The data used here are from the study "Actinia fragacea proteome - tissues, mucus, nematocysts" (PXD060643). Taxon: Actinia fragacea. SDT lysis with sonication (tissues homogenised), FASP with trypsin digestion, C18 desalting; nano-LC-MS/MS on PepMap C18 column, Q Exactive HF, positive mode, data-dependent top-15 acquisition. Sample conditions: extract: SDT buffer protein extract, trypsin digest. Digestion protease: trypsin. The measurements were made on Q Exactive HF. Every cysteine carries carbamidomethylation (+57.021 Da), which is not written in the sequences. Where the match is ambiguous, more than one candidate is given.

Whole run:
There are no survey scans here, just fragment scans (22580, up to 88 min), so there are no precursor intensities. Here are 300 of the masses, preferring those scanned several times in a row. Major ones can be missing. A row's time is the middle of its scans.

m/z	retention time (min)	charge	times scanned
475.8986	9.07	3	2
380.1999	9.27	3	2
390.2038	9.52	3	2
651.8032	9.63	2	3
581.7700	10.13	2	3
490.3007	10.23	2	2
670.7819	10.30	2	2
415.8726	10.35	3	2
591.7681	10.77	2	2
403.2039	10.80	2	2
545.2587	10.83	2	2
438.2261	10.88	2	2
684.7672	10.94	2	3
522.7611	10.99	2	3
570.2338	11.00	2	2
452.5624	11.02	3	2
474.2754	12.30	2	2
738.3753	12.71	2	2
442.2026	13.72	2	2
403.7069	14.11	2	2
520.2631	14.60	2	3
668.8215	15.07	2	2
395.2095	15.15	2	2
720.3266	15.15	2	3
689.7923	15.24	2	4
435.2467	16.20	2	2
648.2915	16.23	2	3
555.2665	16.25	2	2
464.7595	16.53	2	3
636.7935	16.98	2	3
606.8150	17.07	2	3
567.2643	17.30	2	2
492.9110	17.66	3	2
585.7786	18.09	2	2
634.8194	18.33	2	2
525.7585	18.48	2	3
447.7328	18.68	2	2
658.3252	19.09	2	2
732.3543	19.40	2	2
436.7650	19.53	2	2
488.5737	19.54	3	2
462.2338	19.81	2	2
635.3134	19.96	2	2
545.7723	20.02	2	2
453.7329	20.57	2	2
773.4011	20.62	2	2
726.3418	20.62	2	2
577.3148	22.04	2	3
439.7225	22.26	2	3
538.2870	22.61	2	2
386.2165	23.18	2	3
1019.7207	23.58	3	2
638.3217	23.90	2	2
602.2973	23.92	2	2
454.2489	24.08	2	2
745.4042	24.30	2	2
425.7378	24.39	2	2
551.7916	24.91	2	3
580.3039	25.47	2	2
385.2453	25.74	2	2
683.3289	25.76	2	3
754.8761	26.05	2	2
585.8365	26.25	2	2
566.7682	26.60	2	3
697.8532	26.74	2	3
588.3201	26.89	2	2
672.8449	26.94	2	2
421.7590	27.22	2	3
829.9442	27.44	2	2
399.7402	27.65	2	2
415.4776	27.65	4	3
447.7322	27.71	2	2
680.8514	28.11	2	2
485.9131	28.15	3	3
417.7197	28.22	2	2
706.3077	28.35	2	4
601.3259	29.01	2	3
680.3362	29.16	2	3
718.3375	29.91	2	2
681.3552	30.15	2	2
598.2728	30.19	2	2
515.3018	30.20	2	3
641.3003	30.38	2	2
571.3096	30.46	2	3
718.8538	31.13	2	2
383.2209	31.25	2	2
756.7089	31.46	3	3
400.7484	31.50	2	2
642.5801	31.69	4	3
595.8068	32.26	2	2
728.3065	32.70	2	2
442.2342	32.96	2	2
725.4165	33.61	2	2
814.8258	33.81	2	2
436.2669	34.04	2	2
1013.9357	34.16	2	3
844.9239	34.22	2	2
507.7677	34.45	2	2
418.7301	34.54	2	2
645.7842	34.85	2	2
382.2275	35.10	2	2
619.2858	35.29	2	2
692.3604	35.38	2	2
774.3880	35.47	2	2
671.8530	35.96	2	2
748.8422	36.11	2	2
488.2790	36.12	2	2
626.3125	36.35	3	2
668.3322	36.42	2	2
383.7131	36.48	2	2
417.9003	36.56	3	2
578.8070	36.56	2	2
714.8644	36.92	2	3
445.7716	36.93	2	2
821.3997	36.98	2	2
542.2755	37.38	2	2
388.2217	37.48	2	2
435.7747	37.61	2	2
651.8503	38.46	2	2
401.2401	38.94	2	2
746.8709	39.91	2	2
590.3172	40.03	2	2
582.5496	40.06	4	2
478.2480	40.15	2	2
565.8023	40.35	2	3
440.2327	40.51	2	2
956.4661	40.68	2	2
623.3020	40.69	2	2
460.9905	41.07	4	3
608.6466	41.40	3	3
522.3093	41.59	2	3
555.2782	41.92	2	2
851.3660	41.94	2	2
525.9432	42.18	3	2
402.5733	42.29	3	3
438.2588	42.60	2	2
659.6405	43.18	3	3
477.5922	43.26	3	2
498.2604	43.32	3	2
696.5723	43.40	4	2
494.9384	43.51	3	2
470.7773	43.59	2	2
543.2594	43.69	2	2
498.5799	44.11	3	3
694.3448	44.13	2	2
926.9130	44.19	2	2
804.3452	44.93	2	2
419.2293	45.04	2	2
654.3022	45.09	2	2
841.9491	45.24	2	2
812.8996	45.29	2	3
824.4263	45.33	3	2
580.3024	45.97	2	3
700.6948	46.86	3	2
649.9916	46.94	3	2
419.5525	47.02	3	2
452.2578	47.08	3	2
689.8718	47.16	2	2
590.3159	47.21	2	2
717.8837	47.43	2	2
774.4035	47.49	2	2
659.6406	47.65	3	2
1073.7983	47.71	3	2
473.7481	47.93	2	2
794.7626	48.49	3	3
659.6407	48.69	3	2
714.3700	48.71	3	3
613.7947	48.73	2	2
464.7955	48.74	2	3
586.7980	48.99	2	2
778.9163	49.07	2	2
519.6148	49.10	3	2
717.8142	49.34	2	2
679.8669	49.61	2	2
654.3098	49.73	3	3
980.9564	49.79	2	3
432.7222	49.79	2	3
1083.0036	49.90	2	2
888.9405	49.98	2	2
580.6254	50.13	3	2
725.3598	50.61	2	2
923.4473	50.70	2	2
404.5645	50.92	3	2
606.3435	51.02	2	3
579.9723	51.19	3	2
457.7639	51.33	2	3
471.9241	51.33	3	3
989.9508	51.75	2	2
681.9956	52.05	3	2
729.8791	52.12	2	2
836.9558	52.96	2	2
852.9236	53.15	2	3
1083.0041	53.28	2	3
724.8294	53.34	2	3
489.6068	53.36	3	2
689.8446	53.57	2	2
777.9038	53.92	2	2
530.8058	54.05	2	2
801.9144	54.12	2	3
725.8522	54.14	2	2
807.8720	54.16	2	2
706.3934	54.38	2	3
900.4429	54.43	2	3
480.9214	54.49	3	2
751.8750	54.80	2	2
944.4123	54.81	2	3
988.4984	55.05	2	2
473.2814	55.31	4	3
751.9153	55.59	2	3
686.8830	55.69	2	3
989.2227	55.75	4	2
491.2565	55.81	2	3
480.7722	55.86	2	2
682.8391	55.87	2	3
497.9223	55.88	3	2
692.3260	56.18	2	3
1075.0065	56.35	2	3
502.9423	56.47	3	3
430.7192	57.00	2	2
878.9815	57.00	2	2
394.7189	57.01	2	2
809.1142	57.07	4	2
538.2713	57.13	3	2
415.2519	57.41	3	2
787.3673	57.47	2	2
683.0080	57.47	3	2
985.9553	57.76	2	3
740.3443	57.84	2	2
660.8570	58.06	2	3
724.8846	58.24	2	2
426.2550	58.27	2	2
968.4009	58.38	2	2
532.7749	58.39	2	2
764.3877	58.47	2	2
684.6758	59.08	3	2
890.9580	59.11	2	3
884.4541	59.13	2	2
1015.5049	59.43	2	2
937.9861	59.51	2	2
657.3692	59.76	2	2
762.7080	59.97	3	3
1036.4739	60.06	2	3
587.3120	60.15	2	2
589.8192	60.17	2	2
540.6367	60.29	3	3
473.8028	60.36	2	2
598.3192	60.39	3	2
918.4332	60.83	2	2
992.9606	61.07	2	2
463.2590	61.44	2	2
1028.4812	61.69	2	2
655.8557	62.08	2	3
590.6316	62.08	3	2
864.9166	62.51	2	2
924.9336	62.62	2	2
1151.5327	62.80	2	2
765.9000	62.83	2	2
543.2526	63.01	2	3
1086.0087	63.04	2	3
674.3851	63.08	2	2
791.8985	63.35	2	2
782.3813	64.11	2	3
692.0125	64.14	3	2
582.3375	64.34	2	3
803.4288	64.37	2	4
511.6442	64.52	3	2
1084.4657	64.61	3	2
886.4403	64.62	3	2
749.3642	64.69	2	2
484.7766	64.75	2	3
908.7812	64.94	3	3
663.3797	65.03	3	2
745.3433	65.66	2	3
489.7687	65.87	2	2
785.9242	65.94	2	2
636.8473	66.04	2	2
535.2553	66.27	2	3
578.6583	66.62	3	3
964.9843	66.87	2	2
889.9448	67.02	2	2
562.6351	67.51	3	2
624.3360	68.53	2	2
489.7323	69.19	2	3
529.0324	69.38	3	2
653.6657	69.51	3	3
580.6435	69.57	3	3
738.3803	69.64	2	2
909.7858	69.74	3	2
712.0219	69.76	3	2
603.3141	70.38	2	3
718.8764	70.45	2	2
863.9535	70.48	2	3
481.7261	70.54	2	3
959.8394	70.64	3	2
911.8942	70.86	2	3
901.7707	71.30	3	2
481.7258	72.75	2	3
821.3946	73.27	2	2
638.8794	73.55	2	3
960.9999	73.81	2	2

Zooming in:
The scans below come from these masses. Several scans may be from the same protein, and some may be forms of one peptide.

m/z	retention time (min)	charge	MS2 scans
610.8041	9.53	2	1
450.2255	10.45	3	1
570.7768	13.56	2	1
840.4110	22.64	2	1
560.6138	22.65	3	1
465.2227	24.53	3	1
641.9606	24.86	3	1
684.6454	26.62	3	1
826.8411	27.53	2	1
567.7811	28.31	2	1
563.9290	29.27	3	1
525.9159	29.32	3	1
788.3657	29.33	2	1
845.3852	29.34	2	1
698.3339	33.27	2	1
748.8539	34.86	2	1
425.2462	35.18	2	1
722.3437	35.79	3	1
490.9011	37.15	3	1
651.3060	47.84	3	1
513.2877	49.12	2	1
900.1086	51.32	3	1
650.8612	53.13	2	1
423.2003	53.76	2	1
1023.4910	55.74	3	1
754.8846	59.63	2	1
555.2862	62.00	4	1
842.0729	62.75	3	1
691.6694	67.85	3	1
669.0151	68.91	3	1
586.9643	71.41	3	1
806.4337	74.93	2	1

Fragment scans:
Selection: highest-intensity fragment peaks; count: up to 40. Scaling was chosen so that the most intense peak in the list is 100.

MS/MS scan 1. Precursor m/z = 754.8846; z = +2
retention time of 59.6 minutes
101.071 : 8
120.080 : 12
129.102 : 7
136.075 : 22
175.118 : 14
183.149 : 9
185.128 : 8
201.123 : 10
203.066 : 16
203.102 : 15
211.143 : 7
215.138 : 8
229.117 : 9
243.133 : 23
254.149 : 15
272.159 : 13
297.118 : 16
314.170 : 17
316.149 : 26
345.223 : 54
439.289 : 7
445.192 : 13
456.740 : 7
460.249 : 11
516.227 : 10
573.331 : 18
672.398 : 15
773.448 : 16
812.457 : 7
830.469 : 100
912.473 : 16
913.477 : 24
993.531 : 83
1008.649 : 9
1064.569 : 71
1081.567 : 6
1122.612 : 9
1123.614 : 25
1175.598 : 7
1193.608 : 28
First choice: SDLEAYGTVIDGLR, 99%
Peak labels:
ion	m/z
imm(Y)	136.08
y1	175.12
internal TV	201.12
b2	203.07
internal LE-CO	215.14
internal DL	229.12
internal LE	243.13
internal LEA	314.17
b3	316.15
y3	345.22
b4	445.19
y4	460.25
b5	516.23
y5	573.33
y6	672.40
y7	773.45
y8-H2O	812.46
y8	830.47
y9	993.53
y10	1064.57
y11-H2O	1175.60
y11	1193.61

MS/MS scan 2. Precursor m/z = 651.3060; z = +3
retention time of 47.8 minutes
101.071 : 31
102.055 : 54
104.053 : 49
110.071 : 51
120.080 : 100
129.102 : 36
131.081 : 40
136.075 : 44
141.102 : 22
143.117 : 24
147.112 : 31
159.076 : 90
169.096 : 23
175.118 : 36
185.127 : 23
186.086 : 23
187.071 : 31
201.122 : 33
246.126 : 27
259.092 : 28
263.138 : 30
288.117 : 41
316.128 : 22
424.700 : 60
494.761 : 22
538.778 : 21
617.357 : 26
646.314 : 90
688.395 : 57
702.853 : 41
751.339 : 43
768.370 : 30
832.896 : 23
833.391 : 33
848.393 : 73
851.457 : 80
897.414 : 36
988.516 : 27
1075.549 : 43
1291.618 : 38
First choice: TGEEMISESHYASELIR, 99%
Peak labels:
ion	m/z
imm(E)	102.06
imm(M)	104.05
imm(H)	110.07
a2	131.08
imm(Y)	136.08
b2	159.08
y1	175.12
internal GE	187.07
internal IS	201.12
internal EE	259.09
b3	288.12
y8 2+	494.76
y5	617.36
y11 2+	646.31
y6	688.40
y12 2+	702.85
y13 2+	768.37
y14 2+	832.90
y14 2+ isotope	833.39
y7	851.46
y15 2+	897.41
y8	988.52
y9	1075.55
y11	1291.62

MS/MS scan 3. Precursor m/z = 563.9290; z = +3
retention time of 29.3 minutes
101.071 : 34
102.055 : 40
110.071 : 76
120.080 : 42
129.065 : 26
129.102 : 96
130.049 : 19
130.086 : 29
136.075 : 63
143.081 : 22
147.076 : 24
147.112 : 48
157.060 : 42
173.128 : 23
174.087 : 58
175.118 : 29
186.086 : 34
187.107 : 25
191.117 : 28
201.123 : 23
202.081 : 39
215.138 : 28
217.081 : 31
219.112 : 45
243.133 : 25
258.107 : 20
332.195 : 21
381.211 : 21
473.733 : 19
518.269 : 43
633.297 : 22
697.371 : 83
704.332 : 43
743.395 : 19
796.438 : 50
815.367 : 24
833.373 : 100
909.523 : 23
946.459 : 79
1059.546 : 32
First choice: NSDGQELIEADHYAK, 99%
Peak labels:
ion	m/z
imm(Q)	101.07
imm(E)	102.06
imm(H)	110.07
y1-H2O	129.10
y1-NH3	130.09
imm(Y)	136.08
y1	147.11
a2	174.09
internal GQ	186.09
y2-NH3	201.12
b2	202.08
internal EL-CO	215.14
internal EL	243.13
internal QE	258.11
y3	381.21
y8 2+	473.73
y4	518.27
y5	633.30
y6	704.33
y7-H2O	815.37
y7	833.37
y8	946.46
y9	1059.55

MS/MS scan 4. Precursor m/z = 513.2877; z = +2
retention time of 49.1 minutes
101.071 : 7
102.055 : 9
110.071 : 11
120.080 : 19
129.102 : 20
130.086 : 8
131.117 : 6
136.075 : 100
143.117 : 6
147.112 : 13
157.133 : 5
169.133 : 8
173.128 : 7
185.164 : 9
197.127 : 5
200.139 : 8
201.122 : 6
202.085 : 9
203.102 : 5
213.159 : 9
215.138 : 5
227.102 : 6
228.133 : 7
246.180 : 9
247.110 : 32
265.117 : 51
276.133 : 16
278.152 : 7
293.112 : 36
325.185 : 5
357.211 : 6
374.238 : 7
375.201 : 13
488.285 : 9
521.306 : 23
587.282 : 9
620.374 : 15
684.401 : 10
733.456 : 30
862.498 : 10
First choice: YELVFQVK, 99%
Peak labels:
ion	m/z
imm(Q)	101.07
imm(E)	102.06
imm(F)	120.08
y1-H2O	129.10
y1-NH3	130.09
imm(Y)	136.08
y1	147.11
internal LV-CO	185.16
internal QV-CO	200.14
internal LV	213.16
internal QV	228.13
y2	246.18
a2	265.12
internal FQ	276.13
b2	293.11
y3-NH3	357.21
y3	374.24
internal VFQ	375.20
internal LVFQ	488.29
y4	521.31
y5	620.37
y6	733.46
y7	862.50

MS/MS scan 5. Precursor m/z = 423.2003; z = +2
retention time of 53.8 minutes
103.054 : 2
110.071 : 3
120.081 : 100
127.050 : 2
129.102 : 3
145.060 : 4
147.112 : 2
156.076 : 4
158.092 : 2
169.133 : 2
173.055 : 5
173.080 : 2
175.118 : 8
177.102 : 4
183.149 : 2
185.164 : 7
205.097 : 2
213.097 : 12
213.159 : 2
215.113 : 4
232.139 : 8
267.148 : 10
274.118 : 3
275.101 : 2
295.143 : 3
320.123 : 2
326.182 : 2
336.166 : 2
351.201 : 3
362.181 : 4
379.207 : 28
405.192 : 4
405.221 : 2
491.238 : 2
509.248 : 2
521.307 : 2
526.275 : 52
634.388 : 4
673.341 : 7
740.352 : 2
First choice: DGFFFGR, 99%
Peak labels:
ion	m/z
imm(F)	120.08
a2	145.06
y1-NH3	158.09
b2	173.06
y1	175.12
internal GF-CO	177.10
internal GF	205.10
y2-NH3	215.11
y2	232.14
internal FF-CO	267.15
internal FF	295.14
b3	320.12
y3-NH3	362.18
y3	379.21
y4-NH3	509.25
y4	526.28
y5	673.34

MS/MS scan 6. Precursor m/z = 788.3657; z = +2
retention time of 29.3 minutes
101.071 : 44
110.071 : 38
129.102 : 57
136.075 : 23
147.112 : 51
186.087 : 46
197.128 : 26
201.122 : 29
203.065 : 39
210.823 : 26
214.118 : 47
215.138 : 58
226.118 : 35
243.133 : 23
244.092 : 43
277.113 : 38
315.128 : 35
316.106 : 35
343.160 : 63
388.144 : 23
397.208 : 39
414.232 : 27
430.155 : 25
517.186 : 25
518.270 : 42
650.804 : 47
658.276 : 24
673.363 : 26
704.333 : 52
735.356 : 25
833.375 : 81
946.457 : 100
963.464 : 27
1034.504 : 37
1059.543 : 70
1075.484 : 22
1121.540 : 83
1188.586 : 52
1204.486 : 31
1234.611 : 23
Against scan 3, the neutral mass is about 114.05 Da lighter. Recurring here: scan 3's y1, y4, y6, y7, y8 and y9.
First choice: SDGQELIEADHYAK, 99%
Peak labels:
ion	m/z
imm(Q)	101.07
imm(H)	110.07
y1-H2O	129.10
imm(Y)	136.08
y1	147.11
y2-NH3	201.12
b2	203.07
internal GQE	315.13
b4	388.14
internal DGQE	430.16
b5	517.19
y4	518.27
y6	704.33
y7	833.38
y8	946.46
y9	1059.54
y10	1188.59

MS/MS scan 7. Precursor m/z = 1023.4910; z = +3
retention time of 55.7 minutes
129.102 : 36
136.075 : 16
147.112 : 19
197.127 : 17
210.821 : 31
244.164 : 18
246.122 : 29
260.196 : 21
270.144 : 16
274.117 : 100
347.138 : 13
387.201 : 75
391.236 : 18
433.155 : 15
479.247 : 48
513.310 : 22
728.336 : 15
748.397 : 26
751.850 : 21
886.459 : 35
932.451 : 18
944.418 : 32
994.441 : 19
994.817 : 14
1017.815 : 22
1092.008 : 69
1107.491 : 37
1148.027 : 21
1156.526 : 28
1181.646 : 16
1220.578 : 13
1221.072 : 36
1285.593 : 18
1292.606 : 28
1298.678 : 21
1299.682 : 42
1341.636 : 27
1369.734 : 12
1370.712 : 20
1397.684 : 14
First choice: SWLLEKEPVVTSEDYGKDEDSAQAMLK, 90%
Peak labels:
ion	m/z
y1-H2O	129.10
imm(Y)	136.08
y1	147.11
internal PV	197.13
a2	246.12
y2	260.20
b2	274.12
b3	387.20
y3	391.24
internal TSED	433.16
y13 2+	728.34
y7	748.40
b7	886.46
y25 3+	932.45
y17 2+	944.42
parent-NH3 3+	1017.82
y20 2+	1092.01
y10	1107.49
y21 2+	1156.53
b10	1181.65
y22 2+	1220.58
y22 2+ isotope	1221.07
y12	1292.61
y24 2+	1341.64
b12	1369.73

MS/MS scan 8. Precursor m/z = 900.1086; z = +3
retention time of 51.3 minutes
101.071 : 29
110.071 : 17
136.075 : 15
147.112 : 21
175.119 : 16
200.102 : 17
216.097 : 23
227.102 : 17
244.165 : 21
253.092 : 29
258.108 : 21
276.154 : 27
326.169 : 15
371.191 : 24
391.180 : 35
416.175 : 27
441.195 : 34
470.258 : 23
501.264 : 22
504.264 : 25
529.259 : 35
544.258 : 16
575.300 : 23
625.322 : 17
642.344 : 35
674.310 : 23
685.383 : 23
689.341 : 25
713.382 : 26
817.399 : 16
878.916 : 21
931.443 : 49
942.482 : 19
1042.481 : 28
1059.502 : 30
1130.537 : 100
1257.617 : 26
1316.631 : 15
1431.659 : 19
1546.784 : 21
First choice: ASQELLAQTPEVDSVAQNQNALDEK, 99%
Peak labels:
ion	m/z
imm(Q)	101.07
y1	147.11
internal AQ	200.10
internal SQ	216.10
internal PE	227.10
internal QE	258.11
y2	276.15
internal PEV	326.17
internal QEL	371.19
y3	391.18
b4	416.18
internal PEVD	441.20
a5	501.26
y4	504.26
b5	529.26
y5	575.30
b6-NH3	625.32
b6	642.34
a7	685.38
y6	689.34
b7	713.38
y7	817.40
y16 2+	878.92
y8	931.44
b9	942.48
y9-NH3	1042.48
y9	1059.50
y10	1130.54
y12	1316.63
y13	1431.66

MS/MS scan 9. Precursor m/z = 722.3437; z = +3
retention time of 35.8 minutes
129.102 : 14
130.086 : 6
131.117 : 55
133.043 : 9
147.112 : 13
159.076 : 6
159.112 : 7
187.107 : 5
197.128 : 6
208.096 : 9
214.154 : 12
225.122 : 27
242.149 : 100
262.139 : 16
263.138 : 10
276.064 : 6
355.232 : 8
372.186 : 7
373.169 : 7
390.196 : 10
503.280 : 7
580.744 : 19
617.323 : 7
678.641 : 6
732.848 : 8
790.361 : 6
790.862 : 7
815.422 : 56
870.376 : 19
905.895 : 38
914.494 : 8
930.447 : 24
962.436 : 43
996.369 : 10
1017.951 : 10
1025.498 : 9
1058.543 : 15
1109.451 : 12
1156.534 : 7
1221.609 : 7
First choice: LQIACDENYKDPTNLQDK, 99%
Peak labels:
ion	m/z
y1-H2O	129.10
y1-NH3	130.09
imm(C(cam))	133.04
y1	147.11
a2	214.15
b2-NH3	225.12
b2	242.15
y2	262.14
internal CD	276.06
b3	355.23
y3-H2O	372.19
y3-NH3	373.17
y3	390.20
y4	503.28
y5	617.32
y12 2+	732.85
y13 2+	790.36
y13 2+ isotope	790.86
y7	815.42
y14 2+	870.38
y15 2+	905.90
y8	930.45
y16 2+	962.44
y17-NH3 2+	1017.95
y9	1058.54
y10	1221.61

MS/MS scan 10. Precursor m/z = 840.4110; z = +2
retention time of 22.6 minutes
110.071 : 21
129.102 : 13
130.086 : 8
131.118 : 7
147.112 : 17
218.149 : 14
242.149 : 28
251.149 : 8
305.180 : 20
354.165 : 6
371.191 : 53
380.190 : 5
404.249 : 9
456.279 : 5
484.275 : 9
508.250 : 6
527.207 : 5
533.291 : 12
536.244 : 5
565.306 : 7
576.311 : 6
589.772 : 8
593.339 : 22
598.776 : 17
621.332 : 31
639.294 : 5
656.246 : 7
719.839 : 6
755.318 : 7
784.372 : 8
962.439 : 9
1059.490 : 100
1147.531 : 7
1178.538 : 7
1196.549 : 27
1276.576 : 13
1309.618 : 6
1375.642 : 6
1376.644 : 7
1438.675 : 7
First choice: LQEIHPENADEVSAK, 90%
Peak labels:
ion	m/z
imm(H)	110.07
y1-H2O	129.10
y1-NH3	130.09
y1	147.11
y2	218.15
b2	242.15
internal IH	251.15
y3	305.18
b3-NH3	354.17
b3	371.19
internal EIH	380.19
y4	404.25
a4	456.28
b4	484.28
internal QEIH	508.25
internal PENAD	527.21
y5	533.29
y11-H2O 2+	589.77
a5	593.34
y11 2+	598.78
b5	621.33
internal PENADE	656.25
y13 2+	719.84
y9	962.44
y10	1059.49
b10	1147.53
y11-H2O	1178.54
y11	1196.55
b11	1276.58
b12	1375.64
b12 isotope	1376.64
y13	1438.68

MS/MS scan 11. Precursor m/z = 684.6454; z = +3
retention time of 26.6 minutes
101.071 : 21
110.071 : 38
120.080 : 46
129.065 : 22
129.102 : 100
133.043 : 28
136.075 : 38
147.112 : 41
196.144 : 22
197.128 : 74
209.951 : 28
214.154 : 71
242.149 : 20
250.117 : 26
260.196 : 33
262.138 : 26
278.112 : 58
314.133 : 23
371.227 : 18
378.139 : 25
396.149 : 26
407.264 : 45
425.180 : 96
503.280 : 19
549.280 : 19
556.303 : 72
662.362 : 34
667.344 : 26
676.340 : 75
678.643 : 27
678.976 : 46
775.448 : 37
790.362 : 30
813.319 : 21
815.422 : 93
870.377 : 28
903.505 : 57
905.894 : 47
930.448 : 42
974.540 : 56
Relative to scan 9, the neutral mass is about 113.09 Da lighter. Shared peaks include scan 9's y1, y2, y4, y7, y8, y13 2+, y14 2+ and y15 2+.
First choice: QIACDENYKDPTNLQDK, 90%
Peak labels:
ion	m/z
a1	101.07
y1-H2O	129.10
imm(C(cam))	133.04
imm(Y)	136.08
y1	147.11
a2	214.15
b2	242.15
y2	262.14
internal DPT	314.13
y4	503.28
parent-H2O 3+	678.64
parent-NH3 3+	678.98
y13 2+	790.36
b7-H2O	813.32
y7	815.42
y14 2+	870.38
y15 2+	905.89
y8	930.45

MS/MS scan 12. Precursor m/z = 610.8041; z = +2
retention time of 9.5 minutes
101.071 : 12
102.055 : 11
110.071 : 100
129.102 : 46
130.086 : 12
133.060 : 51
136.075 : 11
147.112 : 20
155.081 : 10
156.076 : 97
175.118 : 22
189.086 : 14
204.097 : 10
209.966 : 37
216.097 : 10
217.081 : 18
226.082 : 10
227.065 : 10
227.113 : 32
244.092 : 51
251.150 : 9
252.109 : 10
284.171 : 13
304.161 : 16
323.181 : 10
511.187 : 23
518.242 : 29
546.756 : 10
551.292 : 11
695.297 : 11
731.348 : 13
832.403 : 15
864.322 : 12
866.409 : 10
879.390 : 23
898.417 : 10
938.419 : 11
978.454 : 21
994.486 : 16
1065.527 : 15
First choice: KGHLDDSLQAH, 99%
Peak labels:
ion	m/z
imm(Q)	101.07
imm(H)	110.07
y1	156.08
y2	227.11
b3	323.18
y9 2+	518.24
y10 2+	546.76
b5	551.29
y8	898.42
b9	994.49
b10	1065.53

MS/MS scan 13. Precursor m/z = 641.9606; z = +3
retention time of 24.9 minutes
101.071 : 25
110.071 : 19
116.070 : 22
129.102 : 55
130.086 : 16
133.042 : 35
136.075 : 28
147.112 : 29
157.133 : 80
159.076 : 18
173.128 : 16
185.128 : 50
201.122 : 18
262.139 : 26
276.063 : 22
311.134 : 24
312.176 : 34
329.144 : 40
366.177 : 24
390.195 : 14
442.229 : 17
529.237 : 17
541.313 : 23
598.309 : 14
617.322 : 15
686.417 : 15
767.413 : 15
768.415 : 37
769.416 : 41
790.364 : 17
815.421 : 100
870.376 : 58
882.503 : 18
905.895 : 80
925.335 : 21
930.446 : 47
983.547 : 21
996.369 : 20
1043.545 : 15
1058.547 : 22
Compared with scan 11, this peptide measures about 128.05 Da lighter. The peaks in common include scan 11's y1, y2, y7, y8, y13 2+, y14 2+ and y15 2+.
First choice: IACDENYKDPTNLQDK, 99%
Peak labels:
ion	m/z
imm(Q)	101.07
y1-H2O	129.10
y1-NH3	130.09
imm(C(cam))	133.04
imm(Y)	136.08
y1	147.11
a2	157.13
b2	185.13
y2	262.14
internal CD	276.06
y3	390.20
internal KDPT	442.23
y5	617.32
y13 2+	790.36
y7	815.42
y14 2+	870.38
y15 2+	905.90
y8	930.45
y9	1058.55

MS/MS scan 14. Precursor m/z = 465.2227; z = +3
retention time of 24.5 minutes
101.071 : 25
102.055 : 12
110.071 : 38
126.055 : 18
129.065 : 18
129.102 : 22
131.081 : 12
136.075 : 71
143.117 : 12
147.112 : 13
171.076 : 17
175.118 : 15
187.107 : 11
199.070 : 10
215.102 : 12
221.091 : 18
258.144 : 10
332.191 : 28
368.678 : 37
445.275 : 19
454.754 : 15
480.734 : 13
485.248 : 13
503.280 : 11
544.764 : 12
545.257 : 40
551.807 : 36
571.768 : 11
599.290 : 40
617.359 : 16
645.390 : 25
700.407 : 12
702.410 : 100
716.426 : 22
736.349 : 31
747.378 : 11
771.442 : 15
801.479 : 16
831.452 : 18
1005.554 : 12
First choice: ESAQEIHNFYR, 80%; anything else, 20%
Peak labels:
ion	m/z
imm(Q)	101.07
a1	102.06
imm(H)	110.07
imm(Y)	136.08
y1	175.12
b2-H2O	199.07
y5 2+	368.68
y7-H2O 2+	480.73
y3	485.25
y8-H2O 2+	544.76
y8-NH3 2+	545.26
y4	599.29
y5	736.35

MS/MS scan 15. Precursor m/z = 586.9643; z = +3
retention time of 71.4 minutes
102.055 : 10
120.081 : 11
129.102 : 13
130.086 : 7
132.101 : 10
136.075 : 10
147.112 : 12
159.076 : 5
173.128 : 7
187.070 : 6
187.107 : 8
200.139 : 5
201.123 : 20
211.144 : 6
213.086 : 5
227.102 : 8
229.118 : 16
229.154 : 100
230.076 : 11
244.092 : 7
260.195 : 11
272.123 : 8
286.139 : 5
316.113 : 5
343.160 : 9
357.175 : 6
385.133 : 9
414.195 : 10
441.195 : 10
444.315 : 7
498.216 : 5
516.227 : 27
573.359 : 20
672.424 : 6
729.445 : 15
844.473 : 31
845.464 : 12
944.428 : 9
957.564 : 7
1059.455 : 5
First choice: ADENLGDSLDGVEALIK, 99%
Peak labels:
ion	m/z
imm(E)	102.06
y1-H2O	129.10
y1-NH3	130.09
y1	147.11
a2	159.08
b2	187.07
y2	260.20
internal DGV	272.12
internal LGD	286.14
b3	316.11
internal ENL	357.18
internal ENLG	414.20
y4	444.32
y5	573.36
y6	672.42
y7	729.45
y8	844.47
y9	957.56

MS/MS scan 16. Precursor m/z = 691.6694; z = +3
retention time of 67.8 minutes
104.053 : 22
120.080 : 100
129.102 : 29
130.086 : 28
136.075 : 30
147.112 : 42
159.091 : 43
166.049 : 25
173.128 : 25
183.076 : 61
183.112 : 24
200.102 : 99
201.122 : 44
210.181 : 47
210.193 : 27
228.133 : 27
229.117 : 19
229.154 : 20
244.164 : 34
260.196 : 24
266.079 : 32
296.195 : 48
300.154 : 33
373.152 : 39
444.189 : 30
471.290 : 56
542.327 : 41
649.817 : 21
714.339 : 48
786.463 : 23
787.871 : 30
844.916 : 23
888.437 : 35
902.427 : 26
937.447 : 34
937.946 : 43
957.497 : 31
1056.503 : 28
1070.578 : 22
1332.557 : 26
First choice: AQADLFEELDHFDAPNIK, 99%
Peak labels:
ion	m/z
imm(F)	120.08
y1-H2O	129.10
y1-NH3	130.09
y1	147.11
b2-NH3	183.08
b2	200.10
internal DL-CO	201.12
internal NI	228.13
internal DL	229.12
y2	260.20
internal ADL	300.15
y4	471.29
y5	542.33
y11 2+	649.82
y12 2+	714.34
y13 2+	787.87
y16 2+	937.45
y16 2+ isotope	937.95
y9	1056.50

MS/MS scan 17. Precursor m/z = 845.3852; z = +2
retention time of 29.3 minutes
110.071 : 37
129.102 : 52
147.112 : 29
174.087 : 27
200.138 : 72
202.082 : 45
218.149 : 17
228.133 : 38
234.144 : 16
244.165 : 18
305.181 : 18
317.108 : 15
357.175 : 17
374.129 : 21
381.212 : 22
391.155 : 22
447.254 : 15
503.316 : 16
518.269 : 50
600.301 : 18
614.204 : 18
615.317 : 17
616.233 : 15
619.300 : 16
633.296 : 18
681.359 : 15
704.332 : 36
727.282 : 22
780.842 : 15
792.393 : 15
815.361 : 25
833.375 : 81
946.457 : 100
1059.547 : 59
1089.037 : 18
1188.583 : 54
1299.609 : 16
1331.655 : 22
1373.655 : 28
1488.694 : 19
The same neutral mass as scan 3, in a different charge state and at about the same time. Shared peaks include that scan's y1, y3, y4, y5, y6, y7, y8 and y9.
First choice: NSDGQELIEADHYAK, 99%
Peak labels:
ion	m/z
imm(H)	110.07
y1-H2O	129.10
y1	147.11
a2	174.09
y2-H2O	200.14
b2	202.08
y2	218.15
b3	317.11
b4	374.13
y3	381.21
y4	518.27
b6-NH3	614.20
y5	633.30
y6	704.33
b7-NH3	727.28
y7-H2O	815.36
y7	833.38
y8	946.46
y9	1059.55
y10	1188.58
y11-NH3	1299.61
y12	1373.66
y13	1488.69

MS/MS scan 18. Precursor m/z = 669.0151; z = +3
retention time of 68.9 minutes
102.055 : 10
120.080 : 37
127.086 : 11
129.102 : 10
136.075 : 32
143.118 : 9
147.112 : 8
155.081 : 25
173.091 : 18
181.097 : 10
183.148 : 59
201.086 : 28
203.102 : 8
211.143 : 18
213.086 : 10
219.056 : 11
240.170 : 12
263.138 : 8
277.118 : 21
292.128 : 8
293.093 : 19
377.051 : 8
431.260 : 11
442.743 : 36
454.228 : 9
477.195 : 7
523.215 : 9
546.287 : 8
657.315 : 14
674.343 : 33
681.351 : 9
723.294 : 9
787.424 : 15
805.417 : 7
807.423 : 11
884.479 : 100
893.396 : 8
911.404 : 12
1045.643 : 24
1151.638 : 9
First choice: AEFEYTIGPIPIQDNLGK, 99%
Peak labels:
ion	m/z
imm(E)	102.06
imm(F)	120.08
internal GP-CO	127.09
y1-H2O	129.10
imm(Y)	136.08
y1	147.11
internal GP	155.08
a2	173.09
internal PI-CO	183.15
b2	201.09
internal PI	211.14
internal EF	277.12
y4	431.26
y8 2+	442.74
internal PIQD	454.23
b4	477.20
y5	546.29
y6-NH3	657.32
y6	674.34
internal PIQDNL	681.35
b6-H2O	723.29
y7	787.42
y8	884.48
b8-H2O	893.40
b8	911.40
y11	1151.64

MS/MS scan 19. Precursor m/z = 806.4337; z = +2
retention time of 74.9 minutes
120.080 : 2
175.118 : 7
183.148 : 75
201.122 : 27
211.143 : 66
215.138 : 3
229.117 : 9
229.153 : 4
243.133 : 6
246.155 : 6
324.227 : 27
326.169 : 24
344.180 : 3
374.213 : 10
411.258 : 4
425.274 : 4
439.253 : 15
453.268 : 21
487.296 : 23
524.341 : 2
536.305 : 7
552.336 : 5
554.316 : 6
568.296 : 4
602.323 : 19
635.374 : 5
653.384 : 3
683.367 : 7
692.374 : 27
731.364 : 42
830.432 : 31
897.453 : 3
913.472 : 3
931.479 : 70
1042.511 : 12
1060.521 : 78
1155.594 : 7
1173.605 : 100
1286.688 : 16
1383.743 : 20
First choice: DIPILETVEDIQAR, 99%
Peak labels:
ion	m/z
y1	175.12
internal IP-CO	183.15
a2	201.12
internal IP	211.14
internal LE-CO	215.14
b2	229.12
internal LE	243.13
y2	246.16
internal IPI	324.23
b3	326.17
internal LET	344.18
y3	374.21
a4	411.26
b4	439.25
internal PILE	453.27
y4	487.30
a5	524.34
b5	552.34
internal PILET	554.32
y5	602.32
internal PILETV	653.38
y12-H2O 2+	683.37
y12 2+	692.37
y6	731.36
y7	830.43
y8-H2O	913.47
y8	931.48
y9-H2O	1042.51
y9	1060.52
y10-H2O	1155.59
y10	1173.61
y11	1286.69
y12	1383.74

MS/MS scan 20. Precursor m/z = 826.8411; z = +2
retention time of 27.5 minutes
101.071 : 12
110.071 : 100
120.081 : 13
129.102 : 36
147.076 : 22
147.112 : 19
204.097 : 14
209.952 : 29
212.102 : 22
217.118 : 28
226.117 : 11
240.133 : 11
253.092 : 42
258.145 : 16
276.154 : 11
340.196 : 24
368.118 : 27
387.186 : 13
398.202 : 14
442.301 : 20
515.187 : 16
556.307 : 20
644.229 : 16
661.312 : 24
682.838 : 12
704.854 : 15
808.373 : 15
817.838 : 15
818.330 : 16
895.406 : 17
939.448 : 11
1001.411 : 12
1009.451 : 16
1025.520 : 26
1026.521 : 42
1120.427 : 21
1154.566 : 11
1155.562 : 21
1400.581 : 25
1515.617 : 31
First choice: HDDFENSFGAQEEK, 99%
Peak labels:
ion	m/z
imm(Q)	101.07
imm(H)	110.07
imm(F)	120.08
y1-H2O	129.10
y1	147.11
b2	253.09
y2-H2O	258.15
y2	276.15
b3	368.12
y3-H2O	387.19
b4	515.19
b5	644.23
y6	661.31
y7	808.37
parent-H2O 2+	817.84
parent-NH3 2+	818.33
y8	895.41
y9	1009.45
b10	1120.43
y12	1400.58
y13	1515.62

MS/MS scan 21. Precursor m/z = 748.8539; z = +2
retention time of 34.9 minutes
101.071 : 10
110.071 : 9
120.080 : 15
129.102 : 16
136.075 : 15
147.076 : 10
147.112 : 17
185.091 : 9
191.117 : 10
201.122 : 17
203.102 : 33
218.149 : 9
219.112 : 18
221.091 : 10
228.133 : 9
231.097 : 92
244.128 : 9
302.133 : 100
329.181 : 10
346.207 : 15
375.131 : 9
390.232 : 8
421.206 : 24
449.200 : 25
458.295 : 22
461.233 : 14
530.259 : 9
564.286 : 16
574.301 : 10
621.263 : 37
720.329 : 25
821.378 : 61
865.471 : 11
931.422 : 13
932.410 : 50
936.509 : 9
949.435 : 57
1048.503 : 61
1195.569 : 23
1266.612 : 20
First choice: TEAFVQTVCDQAK, 99%
Peak labels:
ion	m/z
imm(Q)	101.07
imm(F)	120.08
y1-H2O	129.10
y1	147.11
internal AF-CO	191.12
y2-NH3	201.12
a2	203.10
y2	218.15
internal AF	219.11
internal VQ	228.13
b2	231.10
b3	302.13
y3-NH3	329.18
y3	346.21
internal VCD	375.13
a4	421.21
b4	449.20
y4	461.23
b5-H2O	530.26
y5	621.26
y6	720.33
y7	821.38
y8-H2O	931.42
y8-NH3	932.41
y8	949.44
y9	1048.50
y10	1195.57
y11	1266.61

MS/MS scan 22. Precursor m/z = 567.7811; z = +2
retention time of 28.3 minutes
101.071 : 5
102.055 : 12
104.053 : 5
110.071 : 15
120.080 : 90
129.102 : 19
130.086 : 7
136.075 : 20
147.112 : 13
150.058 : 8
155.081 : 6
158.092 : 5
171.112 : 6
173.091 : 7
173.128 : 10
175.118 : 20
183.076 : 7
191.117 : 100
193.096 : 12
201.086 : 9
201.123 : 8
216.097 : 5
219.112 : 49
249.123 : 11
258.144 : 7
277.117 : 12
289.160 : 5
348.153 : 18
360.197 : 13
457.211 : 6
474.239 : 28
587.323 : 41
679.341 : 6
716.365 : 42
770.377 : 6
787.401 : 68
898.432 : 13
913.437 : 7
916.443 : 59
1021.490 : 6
First choice: AFEAELNANR, 99%
Peak labels:
ion	m/z
imm(E)	102.06
imm(F)	120.08
y1-NH3	158.09
internal EA-CO	173.09
y1	175.12
internal EA-H2O	183.08
a2	191.12
internal EA	201.09
b2	219.11
internal FE-CO	249.12
internal FE	277.12
y2	289.16
b3	348.15
y3	360.20
y4-NH3	457.21
y4	474.24
y5	587.32
y6	716.37
y7-NH3	770.38
y7	787.40
y8-H2O	898.43
y8	916.44

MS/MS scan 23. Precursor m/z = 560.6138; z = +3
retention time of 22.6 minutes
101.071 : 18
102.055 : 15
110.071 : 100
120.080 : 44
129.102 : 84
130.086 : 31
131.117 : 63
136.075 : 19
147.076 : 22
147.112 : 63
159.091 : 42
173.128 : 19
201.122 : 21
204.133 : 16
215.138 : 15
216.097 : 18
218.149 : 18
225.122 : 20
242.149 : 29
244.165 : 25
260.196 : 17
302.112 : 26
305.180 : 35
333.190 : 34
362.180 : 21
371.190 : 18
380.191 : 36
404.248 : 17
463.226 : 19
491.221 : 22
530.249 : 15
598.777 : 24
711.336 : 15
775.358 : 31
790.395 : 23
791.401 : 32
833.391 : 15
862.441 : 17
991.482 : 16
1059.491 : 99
Same neutral mass as scan 10, in a different charge state and at about the same time. The peaks in common include scan 10's b2, b3, y1, y2, y3, y4, y10 and y11 2+.
First choice: LQEIHPENADEVSAK, 99%
Peak labels:
ion	m/z
imm(Q)	101.07
imm(E)	102.06
imm(H)	110.07
y1-H2O	129.10
y1-NH3	130.09
y1	147.11
y2-NH3	201.12
y2	218.15
b2-NH3	225.12
b2	242.15
y3	305.18
internal EIH-H2O	362.18
b3	371.19
internal EIH	380.19
y4	404.25
y10 2+	530.25
y11 2+	598.78
y14-NH3 2+	775.36
y8	833.39
y10	1059.49

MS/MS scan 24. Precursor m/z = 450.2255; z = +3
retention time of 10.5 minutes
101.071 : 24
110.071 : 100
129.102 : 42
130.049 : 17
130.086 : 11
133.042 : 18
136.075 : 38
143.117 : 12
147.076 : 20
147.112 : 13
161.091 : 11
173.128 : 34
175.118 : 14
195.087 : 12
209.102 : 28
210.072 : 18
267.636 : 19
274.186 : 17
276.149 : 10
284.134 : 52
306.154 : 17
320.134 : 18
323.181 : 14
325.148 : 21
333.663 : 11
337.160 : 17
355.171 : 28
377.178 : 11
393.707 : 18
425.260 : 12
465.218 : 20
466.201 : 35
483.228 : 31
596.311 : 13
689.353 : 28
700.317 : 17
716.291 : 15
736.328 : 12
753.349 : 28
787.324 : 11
Relative to scan 12, the neutral mass is about 128.06 Da heavier. Recurring here: that scan's b3. Shifted by that mass: scan 12's y1 to 284.13 (y2 here), y2 to 355.17 (y3 here).
First choice: KGHLDDSLQAHQ, 99%
Peak labels:
ion	m/z
imm(Q)	101.07
imm(H)	110.07
y1-NH3	130.05
y1	147.08
internal GH	195.09
internal AH	209.10
b5-NH3 2+	267.64
b5 2+	276.15
y2	284.13
b3-NH3	306.15
b3	323.18
b6-NH3 2+	325.15
b6 2+	333.66
y3-H2O	337.16
y3	355.17
b7 2+	377.18
y4-H2O	465.22
y4-NH3	466.20
y4	483.23
y5	596.31
b7-NH3	736.33
b7	753.35

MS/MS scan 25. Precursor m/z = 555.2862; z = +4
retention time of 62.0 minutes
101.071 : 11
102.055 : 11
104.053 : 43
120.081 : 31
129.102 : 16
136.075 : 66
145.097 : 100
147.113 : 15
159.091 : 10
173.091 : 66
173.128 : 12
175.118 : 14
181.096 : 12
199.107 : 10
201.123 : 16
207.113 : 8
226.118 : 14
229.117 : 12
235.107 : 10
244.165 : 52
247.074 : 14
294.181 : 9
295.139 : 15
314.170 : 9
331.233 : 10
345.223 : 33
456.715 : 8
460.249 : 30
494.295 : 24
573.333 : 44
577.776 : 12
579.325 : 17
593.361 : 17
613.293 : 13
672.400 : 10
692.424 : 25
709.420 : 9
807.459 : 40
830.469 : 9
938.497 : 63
Compared with scan 1, this peptide measures about 709.36 Da heavier. The peaks in common include that scan's y1, y3, y4, y5, y6 and y8.
First choice: KHEAIMSDLEAYGTVIDGLR, 99%
Peak labels:
ion	m/z
imm(E)	102.06
imm(M)	104.05
imm(Y)	136.08
y1	175.12
internal EAI	314.17
y3	345.22
b8 2+	456.72
y4	460.25
y5	573.33
b10 2+	577.78
b5	579.33
b11 2+	613.29
y6	672.40
y8	830.47

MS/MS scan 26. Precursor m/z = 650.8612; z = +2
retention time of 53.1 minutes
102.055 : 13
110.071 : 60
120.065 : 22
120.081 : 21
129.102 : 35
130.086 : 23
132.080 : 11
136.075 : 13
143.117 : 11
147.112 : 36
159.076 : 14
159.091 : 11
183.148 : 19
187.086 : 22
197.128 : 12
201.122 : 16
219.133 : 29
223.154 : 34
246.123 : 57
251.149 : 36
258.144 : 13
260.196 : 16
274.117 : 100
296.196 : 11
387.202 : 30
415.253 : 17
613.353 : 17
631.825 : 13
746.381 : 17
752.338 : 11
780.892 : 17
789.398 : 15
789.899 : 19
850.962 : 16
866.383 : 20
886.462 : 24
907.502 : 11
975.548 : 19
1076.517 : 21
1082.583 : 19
Relative to scan 7, this peptide measures about 1767.74 Da lighter. Shared peaks include scan 7's b2, b3 and b7.
First choice: SWLLEKEPVVT, 99%
Peak labels:
ion	m/z
y1-H2O	102.06
y1	120.07
imm(W)	159.09
y2-H2O	201.12
y2	219.13
a2	246.12
b2	274.12
internal PVV	296.20
b3	387.20
y4	415.25
b7	886.46
b9	1082.58

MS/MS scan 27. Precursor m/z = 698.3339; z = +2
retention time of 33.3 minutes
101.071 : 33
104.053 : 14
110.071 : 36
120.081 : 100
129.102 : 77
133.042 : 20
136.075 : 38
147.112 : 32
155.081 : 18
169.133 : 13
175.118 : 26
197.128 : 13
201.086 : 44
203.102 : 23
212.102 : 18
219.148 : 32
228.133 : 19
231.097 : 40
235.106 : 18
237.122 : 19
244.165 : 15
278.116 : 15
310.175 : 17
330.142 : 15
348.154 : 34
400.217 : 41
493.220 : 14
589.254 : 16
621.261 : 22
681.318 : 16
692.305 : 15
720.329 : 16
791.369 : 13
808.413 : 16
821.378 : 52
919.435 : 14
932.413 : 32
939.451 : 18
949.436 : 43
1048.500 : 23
Relative to scan 21, the neutral mass is about 101.04 Da lighter. The peaks in common include that scan's y1, y5, y6, y7, y8 and y9. Moved by the same mass: scan 21's b4 to 348.15 (b3 here).
First choice: EAFVQTVCDQAK, 99%
Peak labels:
ion	m/z
imm(Q)	101.07
imm(F)	120.08
y1-H2O	129.10
imm(C(cam))	133.04
y1	147.11
b2	201.09
b3-H2O	330.14
b3	348.15
y5	621.26
y6	720.33
y7	821.38
y8-NH3	932.41
y8	949.44
y9	1048.50

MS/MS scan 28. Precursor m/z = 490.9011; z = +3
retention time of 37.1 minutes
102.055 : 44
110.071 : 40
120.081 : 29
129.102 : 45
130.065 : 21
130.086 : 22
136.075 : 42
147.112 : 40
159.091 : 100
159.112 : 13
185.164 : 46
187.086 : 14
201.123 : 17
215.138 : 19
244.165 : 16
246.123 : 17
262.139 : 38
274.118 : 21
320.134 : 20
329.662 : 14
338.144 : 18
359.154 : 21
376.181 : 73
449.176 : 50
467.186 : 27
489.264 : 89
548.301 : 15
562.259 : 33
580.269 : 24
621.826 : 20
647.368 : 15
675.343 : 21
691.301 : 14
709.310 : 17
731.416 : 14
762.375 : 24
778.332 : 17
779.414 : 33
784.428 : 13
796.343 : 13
First choice: EAHELESWINDK, 99%
Peak labels:
ion	m/z
a1	102.06
imm(H)	110.07
y1-H2O	129.10
y1-NH3	130.09
y1	147.11
imm(W)	159.09
internal SW-CO	246.12
y2	262.14
internal SW	274.12
b3-H2O	320.13
y5-NH3 2+	329.66
b3	338.14
y3-NH3	359.15
y3	376.18
b4-H2O	449.18
b4	467.19
y4	489.26
b5-H2O	562.26
b5	580.27
y5	675.34
b6-H2O	691.30
b6	709.31
y6	762.38
b7-H2O	778.33
b7	796.34

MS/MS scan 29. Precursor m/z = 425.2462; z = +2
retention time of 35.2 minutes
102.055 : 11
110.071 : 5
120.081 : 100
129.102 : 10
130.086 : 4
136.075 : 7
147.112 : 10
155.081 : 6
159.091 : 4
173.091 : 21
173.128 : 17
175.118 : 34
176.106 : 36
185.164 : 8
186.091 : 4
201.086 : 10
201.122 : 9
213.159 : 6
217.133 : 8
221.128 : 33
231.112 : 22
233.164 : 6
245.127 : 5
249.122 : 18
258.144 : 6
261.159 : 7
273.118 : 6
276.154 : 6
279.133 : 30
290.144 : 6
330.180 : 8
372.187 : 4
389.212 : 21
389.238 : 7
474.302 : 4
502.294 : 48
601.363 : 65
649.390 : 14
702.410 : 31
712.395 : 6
First choice: FTVLVDR, 99%
Peak labels:
ion	m/z
imm(F)	120.08
internal TV-CO	173.13
y1	175.12
internal VL-CO	185.16
internal TV	201.12
internal VL	213.16
a2	221.13
b2-H2O	231.11
b2	249.12
y2-NH3	273.12
y2	290.14
b3-H2O	330.18
y3-NH3	372.19
y3	389.21
y4	502.29
y5	601.36
y6	702.41

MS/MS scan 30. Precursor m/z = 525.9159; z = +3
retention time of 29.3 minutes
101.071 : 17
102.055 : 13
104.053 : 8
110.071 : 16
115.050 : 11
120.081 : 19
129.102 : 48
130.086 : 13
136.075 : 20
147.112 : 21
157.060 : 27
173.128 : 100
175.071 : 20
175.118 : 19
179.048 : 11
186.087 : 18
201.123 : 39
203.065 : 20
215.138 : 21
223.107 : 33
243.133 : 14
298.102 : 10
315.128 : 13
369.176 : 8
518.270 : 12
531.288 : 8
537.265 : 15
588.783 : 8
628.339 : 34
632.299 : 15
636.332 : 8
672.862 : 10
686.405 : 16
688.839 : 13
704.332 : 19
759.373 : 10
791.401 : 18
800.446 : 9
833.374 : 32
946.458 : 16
Same neutral mass as scan 6, in a different charge state and at about the same time. Shared peaks include that scan's b2, y1, y4, y6, y7 and y8.
First choice: SDGQELIEADHYAK, 90%
Peak labels:
ion	m/z
imm(Q)	101.07
imm(E)	102.06
imm(H)	110.07
y1-H2O	129.10
y1-NH3	130.09
imm(Y)	136.08
y1	147.11
a2	175.07
y2-NH3	201.12
b2	203.07
internal GQE	315.13
y4	518.27
y6	704.33
y7	833.37
y8	946.46

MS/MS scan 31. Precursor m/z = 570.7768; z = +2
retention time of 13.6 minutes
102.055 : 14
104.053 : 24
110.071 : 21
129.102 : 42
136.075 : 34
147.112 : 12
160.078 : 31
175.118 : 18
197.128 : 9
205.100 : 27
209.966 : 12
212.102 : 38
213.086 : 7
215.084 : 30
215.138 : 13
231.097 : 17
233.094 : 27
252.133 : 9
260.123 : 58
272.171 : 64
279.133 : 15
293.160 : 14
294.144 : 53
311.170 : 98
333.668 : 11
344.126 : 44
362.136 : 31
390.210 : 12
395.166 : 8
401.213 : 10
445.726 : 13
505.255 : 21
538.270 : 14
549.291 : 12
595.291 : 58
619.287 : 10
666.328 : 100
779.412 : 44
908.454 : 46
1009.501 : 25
First choice: MTEIAGHEPR, 99%
Peak labels:
ion	m/z
imm(E)	102.06
imm(M)	104.05
imm(H)	110.07
y1	175.12
a2	205.10
internal TE-H2O	213.09
b2-H2O	215.08
internal TE	231.10
b2	233.09
y2	272.17
y6 2+	333.67
b3-H2O	344.13
b3	362.14
y7 2+	390.21
internal AGHE	395.17
y3	401.21
y8-H2O 2+	445.73
y9 2+	505.26
y4	538.27
y5	595.29
y6	666.33
y7	779.41
y8	908.45
y9	1009.50

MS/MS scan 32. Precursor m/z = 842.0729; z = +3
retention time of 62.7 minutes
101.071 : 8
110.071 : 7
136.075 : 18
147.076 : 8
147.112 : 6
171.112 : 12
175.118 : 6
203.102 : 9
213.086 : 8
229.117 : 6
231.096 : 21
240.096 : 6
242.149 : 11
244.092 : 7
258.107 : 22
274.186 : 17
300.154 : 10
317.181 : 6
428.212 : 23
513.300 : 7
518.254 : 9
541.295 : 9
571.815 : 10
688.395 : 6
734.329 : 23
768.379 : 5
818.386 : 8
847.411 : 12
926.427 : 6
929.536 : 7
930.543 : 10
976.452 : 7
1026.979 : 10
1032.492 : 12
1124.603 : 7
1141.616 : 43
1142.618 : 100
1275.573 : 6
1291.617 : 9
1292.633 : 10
Relative to scan 2, the neutral mass is about 572.30 Da heavier. Recurring here: that scan's y1, y6, y11 and y13 2+.
First choice: TELQTTGEEMISESHYASELIR, 90%
Peak labels:
ion	m/z
imm(Q)	101.07
imm(H)	110.07
imm(Y)	136.08
y1	175.12
a2	203.10
b2-H2O	213.09
b2	231.10
y4-NH3	513.30
y6	688.40
y13 2+	768.38
y17 2+	976.45
y18 2+	1026.98
y11	1291.62

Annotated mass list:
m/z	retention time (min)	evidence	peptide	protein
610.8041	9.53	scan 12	KGHLDDSLQAH	Spectrin alpha chain, non-erythrocytic 1-like (A0A6P8J9G7)
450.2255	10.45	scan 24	KGHLDDSLQAHQ	Spectrin alpha chain, non-erythrocytic 1-like (A0A6P8J9G7)
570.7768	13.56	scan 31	MTEIAGHEPR	Spectrin alpha chain, non-erythrocytic 1-like (A0A6P8J9G7)
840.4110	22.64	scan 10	LQEIHPENADEVSAK	Spectrin alpha chain, non-erythrocytic 1-like (A0A6P8J9G7)
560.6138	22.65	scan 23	LQEIHPENADEVSAK	Spectrin alpha chain, non-erythrocytic 1-like (A0A6P8J9G7)
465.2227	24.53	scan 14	ESAQEIHNFYR (uncertain)	Spectrin alpha chain, non-erythrocytic 1-like (A0A6P8J9G7), if the peptide is right
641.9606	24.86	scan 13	IACDENYKDPTNLQDK	Spectrin alpha chain, non-erythrocytic 1-like (A0A6P8J9G7)
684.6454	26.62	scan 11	QIACDENYKDPTNLQDK	Spectrin alpha chain, non-erythrocytic 1-like (A0A6P8J9G7)
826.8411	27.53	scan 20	HDDFENSFGAQEEK	Spectrin alpha chain, non-erythrocytic 1-like (A0A6P8J9G7)
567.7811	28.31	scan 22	AFEAELNANR	Spectrin alpha chain, non-erythrocytic 1-like (A0A6P8J9G7)
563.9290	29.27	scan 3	NSDGQELIEADHYAK	Spectrin alpha chain, non-erythrocytic 1-like (A0A6P8J9G7)
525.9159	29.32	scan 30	SDGQELIEADHYAK	Spectrin alpha chain, non-erythrocytic 1-like (A0A6P8J9G7)
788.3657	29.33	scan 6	SDGQELIEADHYAK	Spectrin alpha chain, non-erythrocytic 1-like (A0A6P8J9G7)
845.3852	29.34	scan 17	NSDGQELIEADHYAK	Spectrin alpha chain, non-erythrocytic 1-like (A0A6P8J9G7)
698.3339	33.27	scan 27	EAFVQTVCDQAK	Alpha-mannosidase (A0A6P8H8G1)
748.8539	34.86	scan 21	TEAFVQTVCDQAK	Alpha-mannosidase (A0A6P8H8G1)
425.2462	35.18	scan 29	FTVLVDR	Alpha-mannosidase (A0A6P8H8G1)
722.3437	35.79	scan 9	LQIACDENYKDPTNLQDK	Spectrin alpha chain, non-erythrocytic 1-like (A0A6P8J9G7)
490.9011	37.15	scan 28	EAHELESWINDK	Spectrin alpha chain, non-erythrocytic 1-like (A0A6P8J9G7)
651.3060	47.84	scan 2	TGEEMISESHYASELIR	Spectrin alpha chain, non-erythrocytic 1-like (A0A6P8J9G7)
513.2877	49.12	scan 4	YELVFQVK	Alpha-mannosidase (A0A6P8H8G1)
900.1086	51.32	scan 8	ASQELLAQTPEVDSVAQNQNALDEK	Spectrin alpha chain, non-erythrocytic 1-like (A0A6P8J9G7)
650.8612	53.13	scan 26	SWLLEKEPVVT	Spectrin alpha chain, non-erythrocytic 1-like (A0A6P8J9G7)
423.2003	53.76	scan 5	DGFFFGR	Alpha-mannosidase (A0A6P8H8G1)
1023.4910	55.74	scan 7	SWLLEKEPVVTSEDYGKDEDSAQAMLK	Spectrin alpha chain, non-erythrocytic 1-like (A0A6P8J9G7)
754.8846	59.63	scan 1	SDLEAYGTVIDGLR	Spectrin alpha chain, non-erythrocytic 1-like (A0A6P8J9G7)
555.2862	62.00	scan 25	KHEAIMSDLEAYGTVIDGLR	Spectrin alpha chain, non-erythrocytic 1-like (A0A6P8J9G7)
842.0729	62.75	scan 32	TELQTTGEEMISESHYASELIR	Spectrin alpha chain, non-erythrocytic 1-like (A0A6P8J9G7)
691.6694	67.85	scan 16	AQADLFEELDHFDAPNIK	Spectrin alpha chain, non-erythrocytic 1-like (A0A6P8J9G7)
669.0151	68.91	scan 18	AEFEYTIGPIPIQDNLGK	Alpha-mannosidase (A0A6P8H8G1)
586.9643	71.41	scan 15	ADENLGDSLDGVEALIK	Spectrin alpha chain, non-erythrocytic 1-like (A0A6P8J9G7)
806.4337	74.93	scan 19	DIPILETVEDIQAR	Spectrin alpha chain, non-erythrocytic 1-like (A0A6P8J9G7)

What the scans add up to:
- Scans 1, 2, 3, 6, 7, 8, 9, 10, 11, 12, 13, 15, 16, 17, 19, 20, 22, 23, 24, 25, 26, 28, 30, 31 and 32: 22 peptides of Spectrin alpha chain, non-erythrocytic 1-like (LOC116308157, A0A6P8J9G7, Actinia tenebrosa). These scans cover residues 8-21, 67-84, 103-124, 324-338, 424-438, 494-510, 512-525, 619-628, 742-759, 833-842, 886-897, 907-953, 1031-1055 and 1082-1093 of its 2414 residues. Scan 14 may belong here too.
- Scans 4, 5, 18, 21, 27 and 29: 6 peptides of Alpha-mannosidase (LOC116289045, A0A6P8H8G1, Actinia tenebrosa). These scans cover residues 190-196, 270-282, 546-553, 697-714 and 778-784 of its 1006 residues.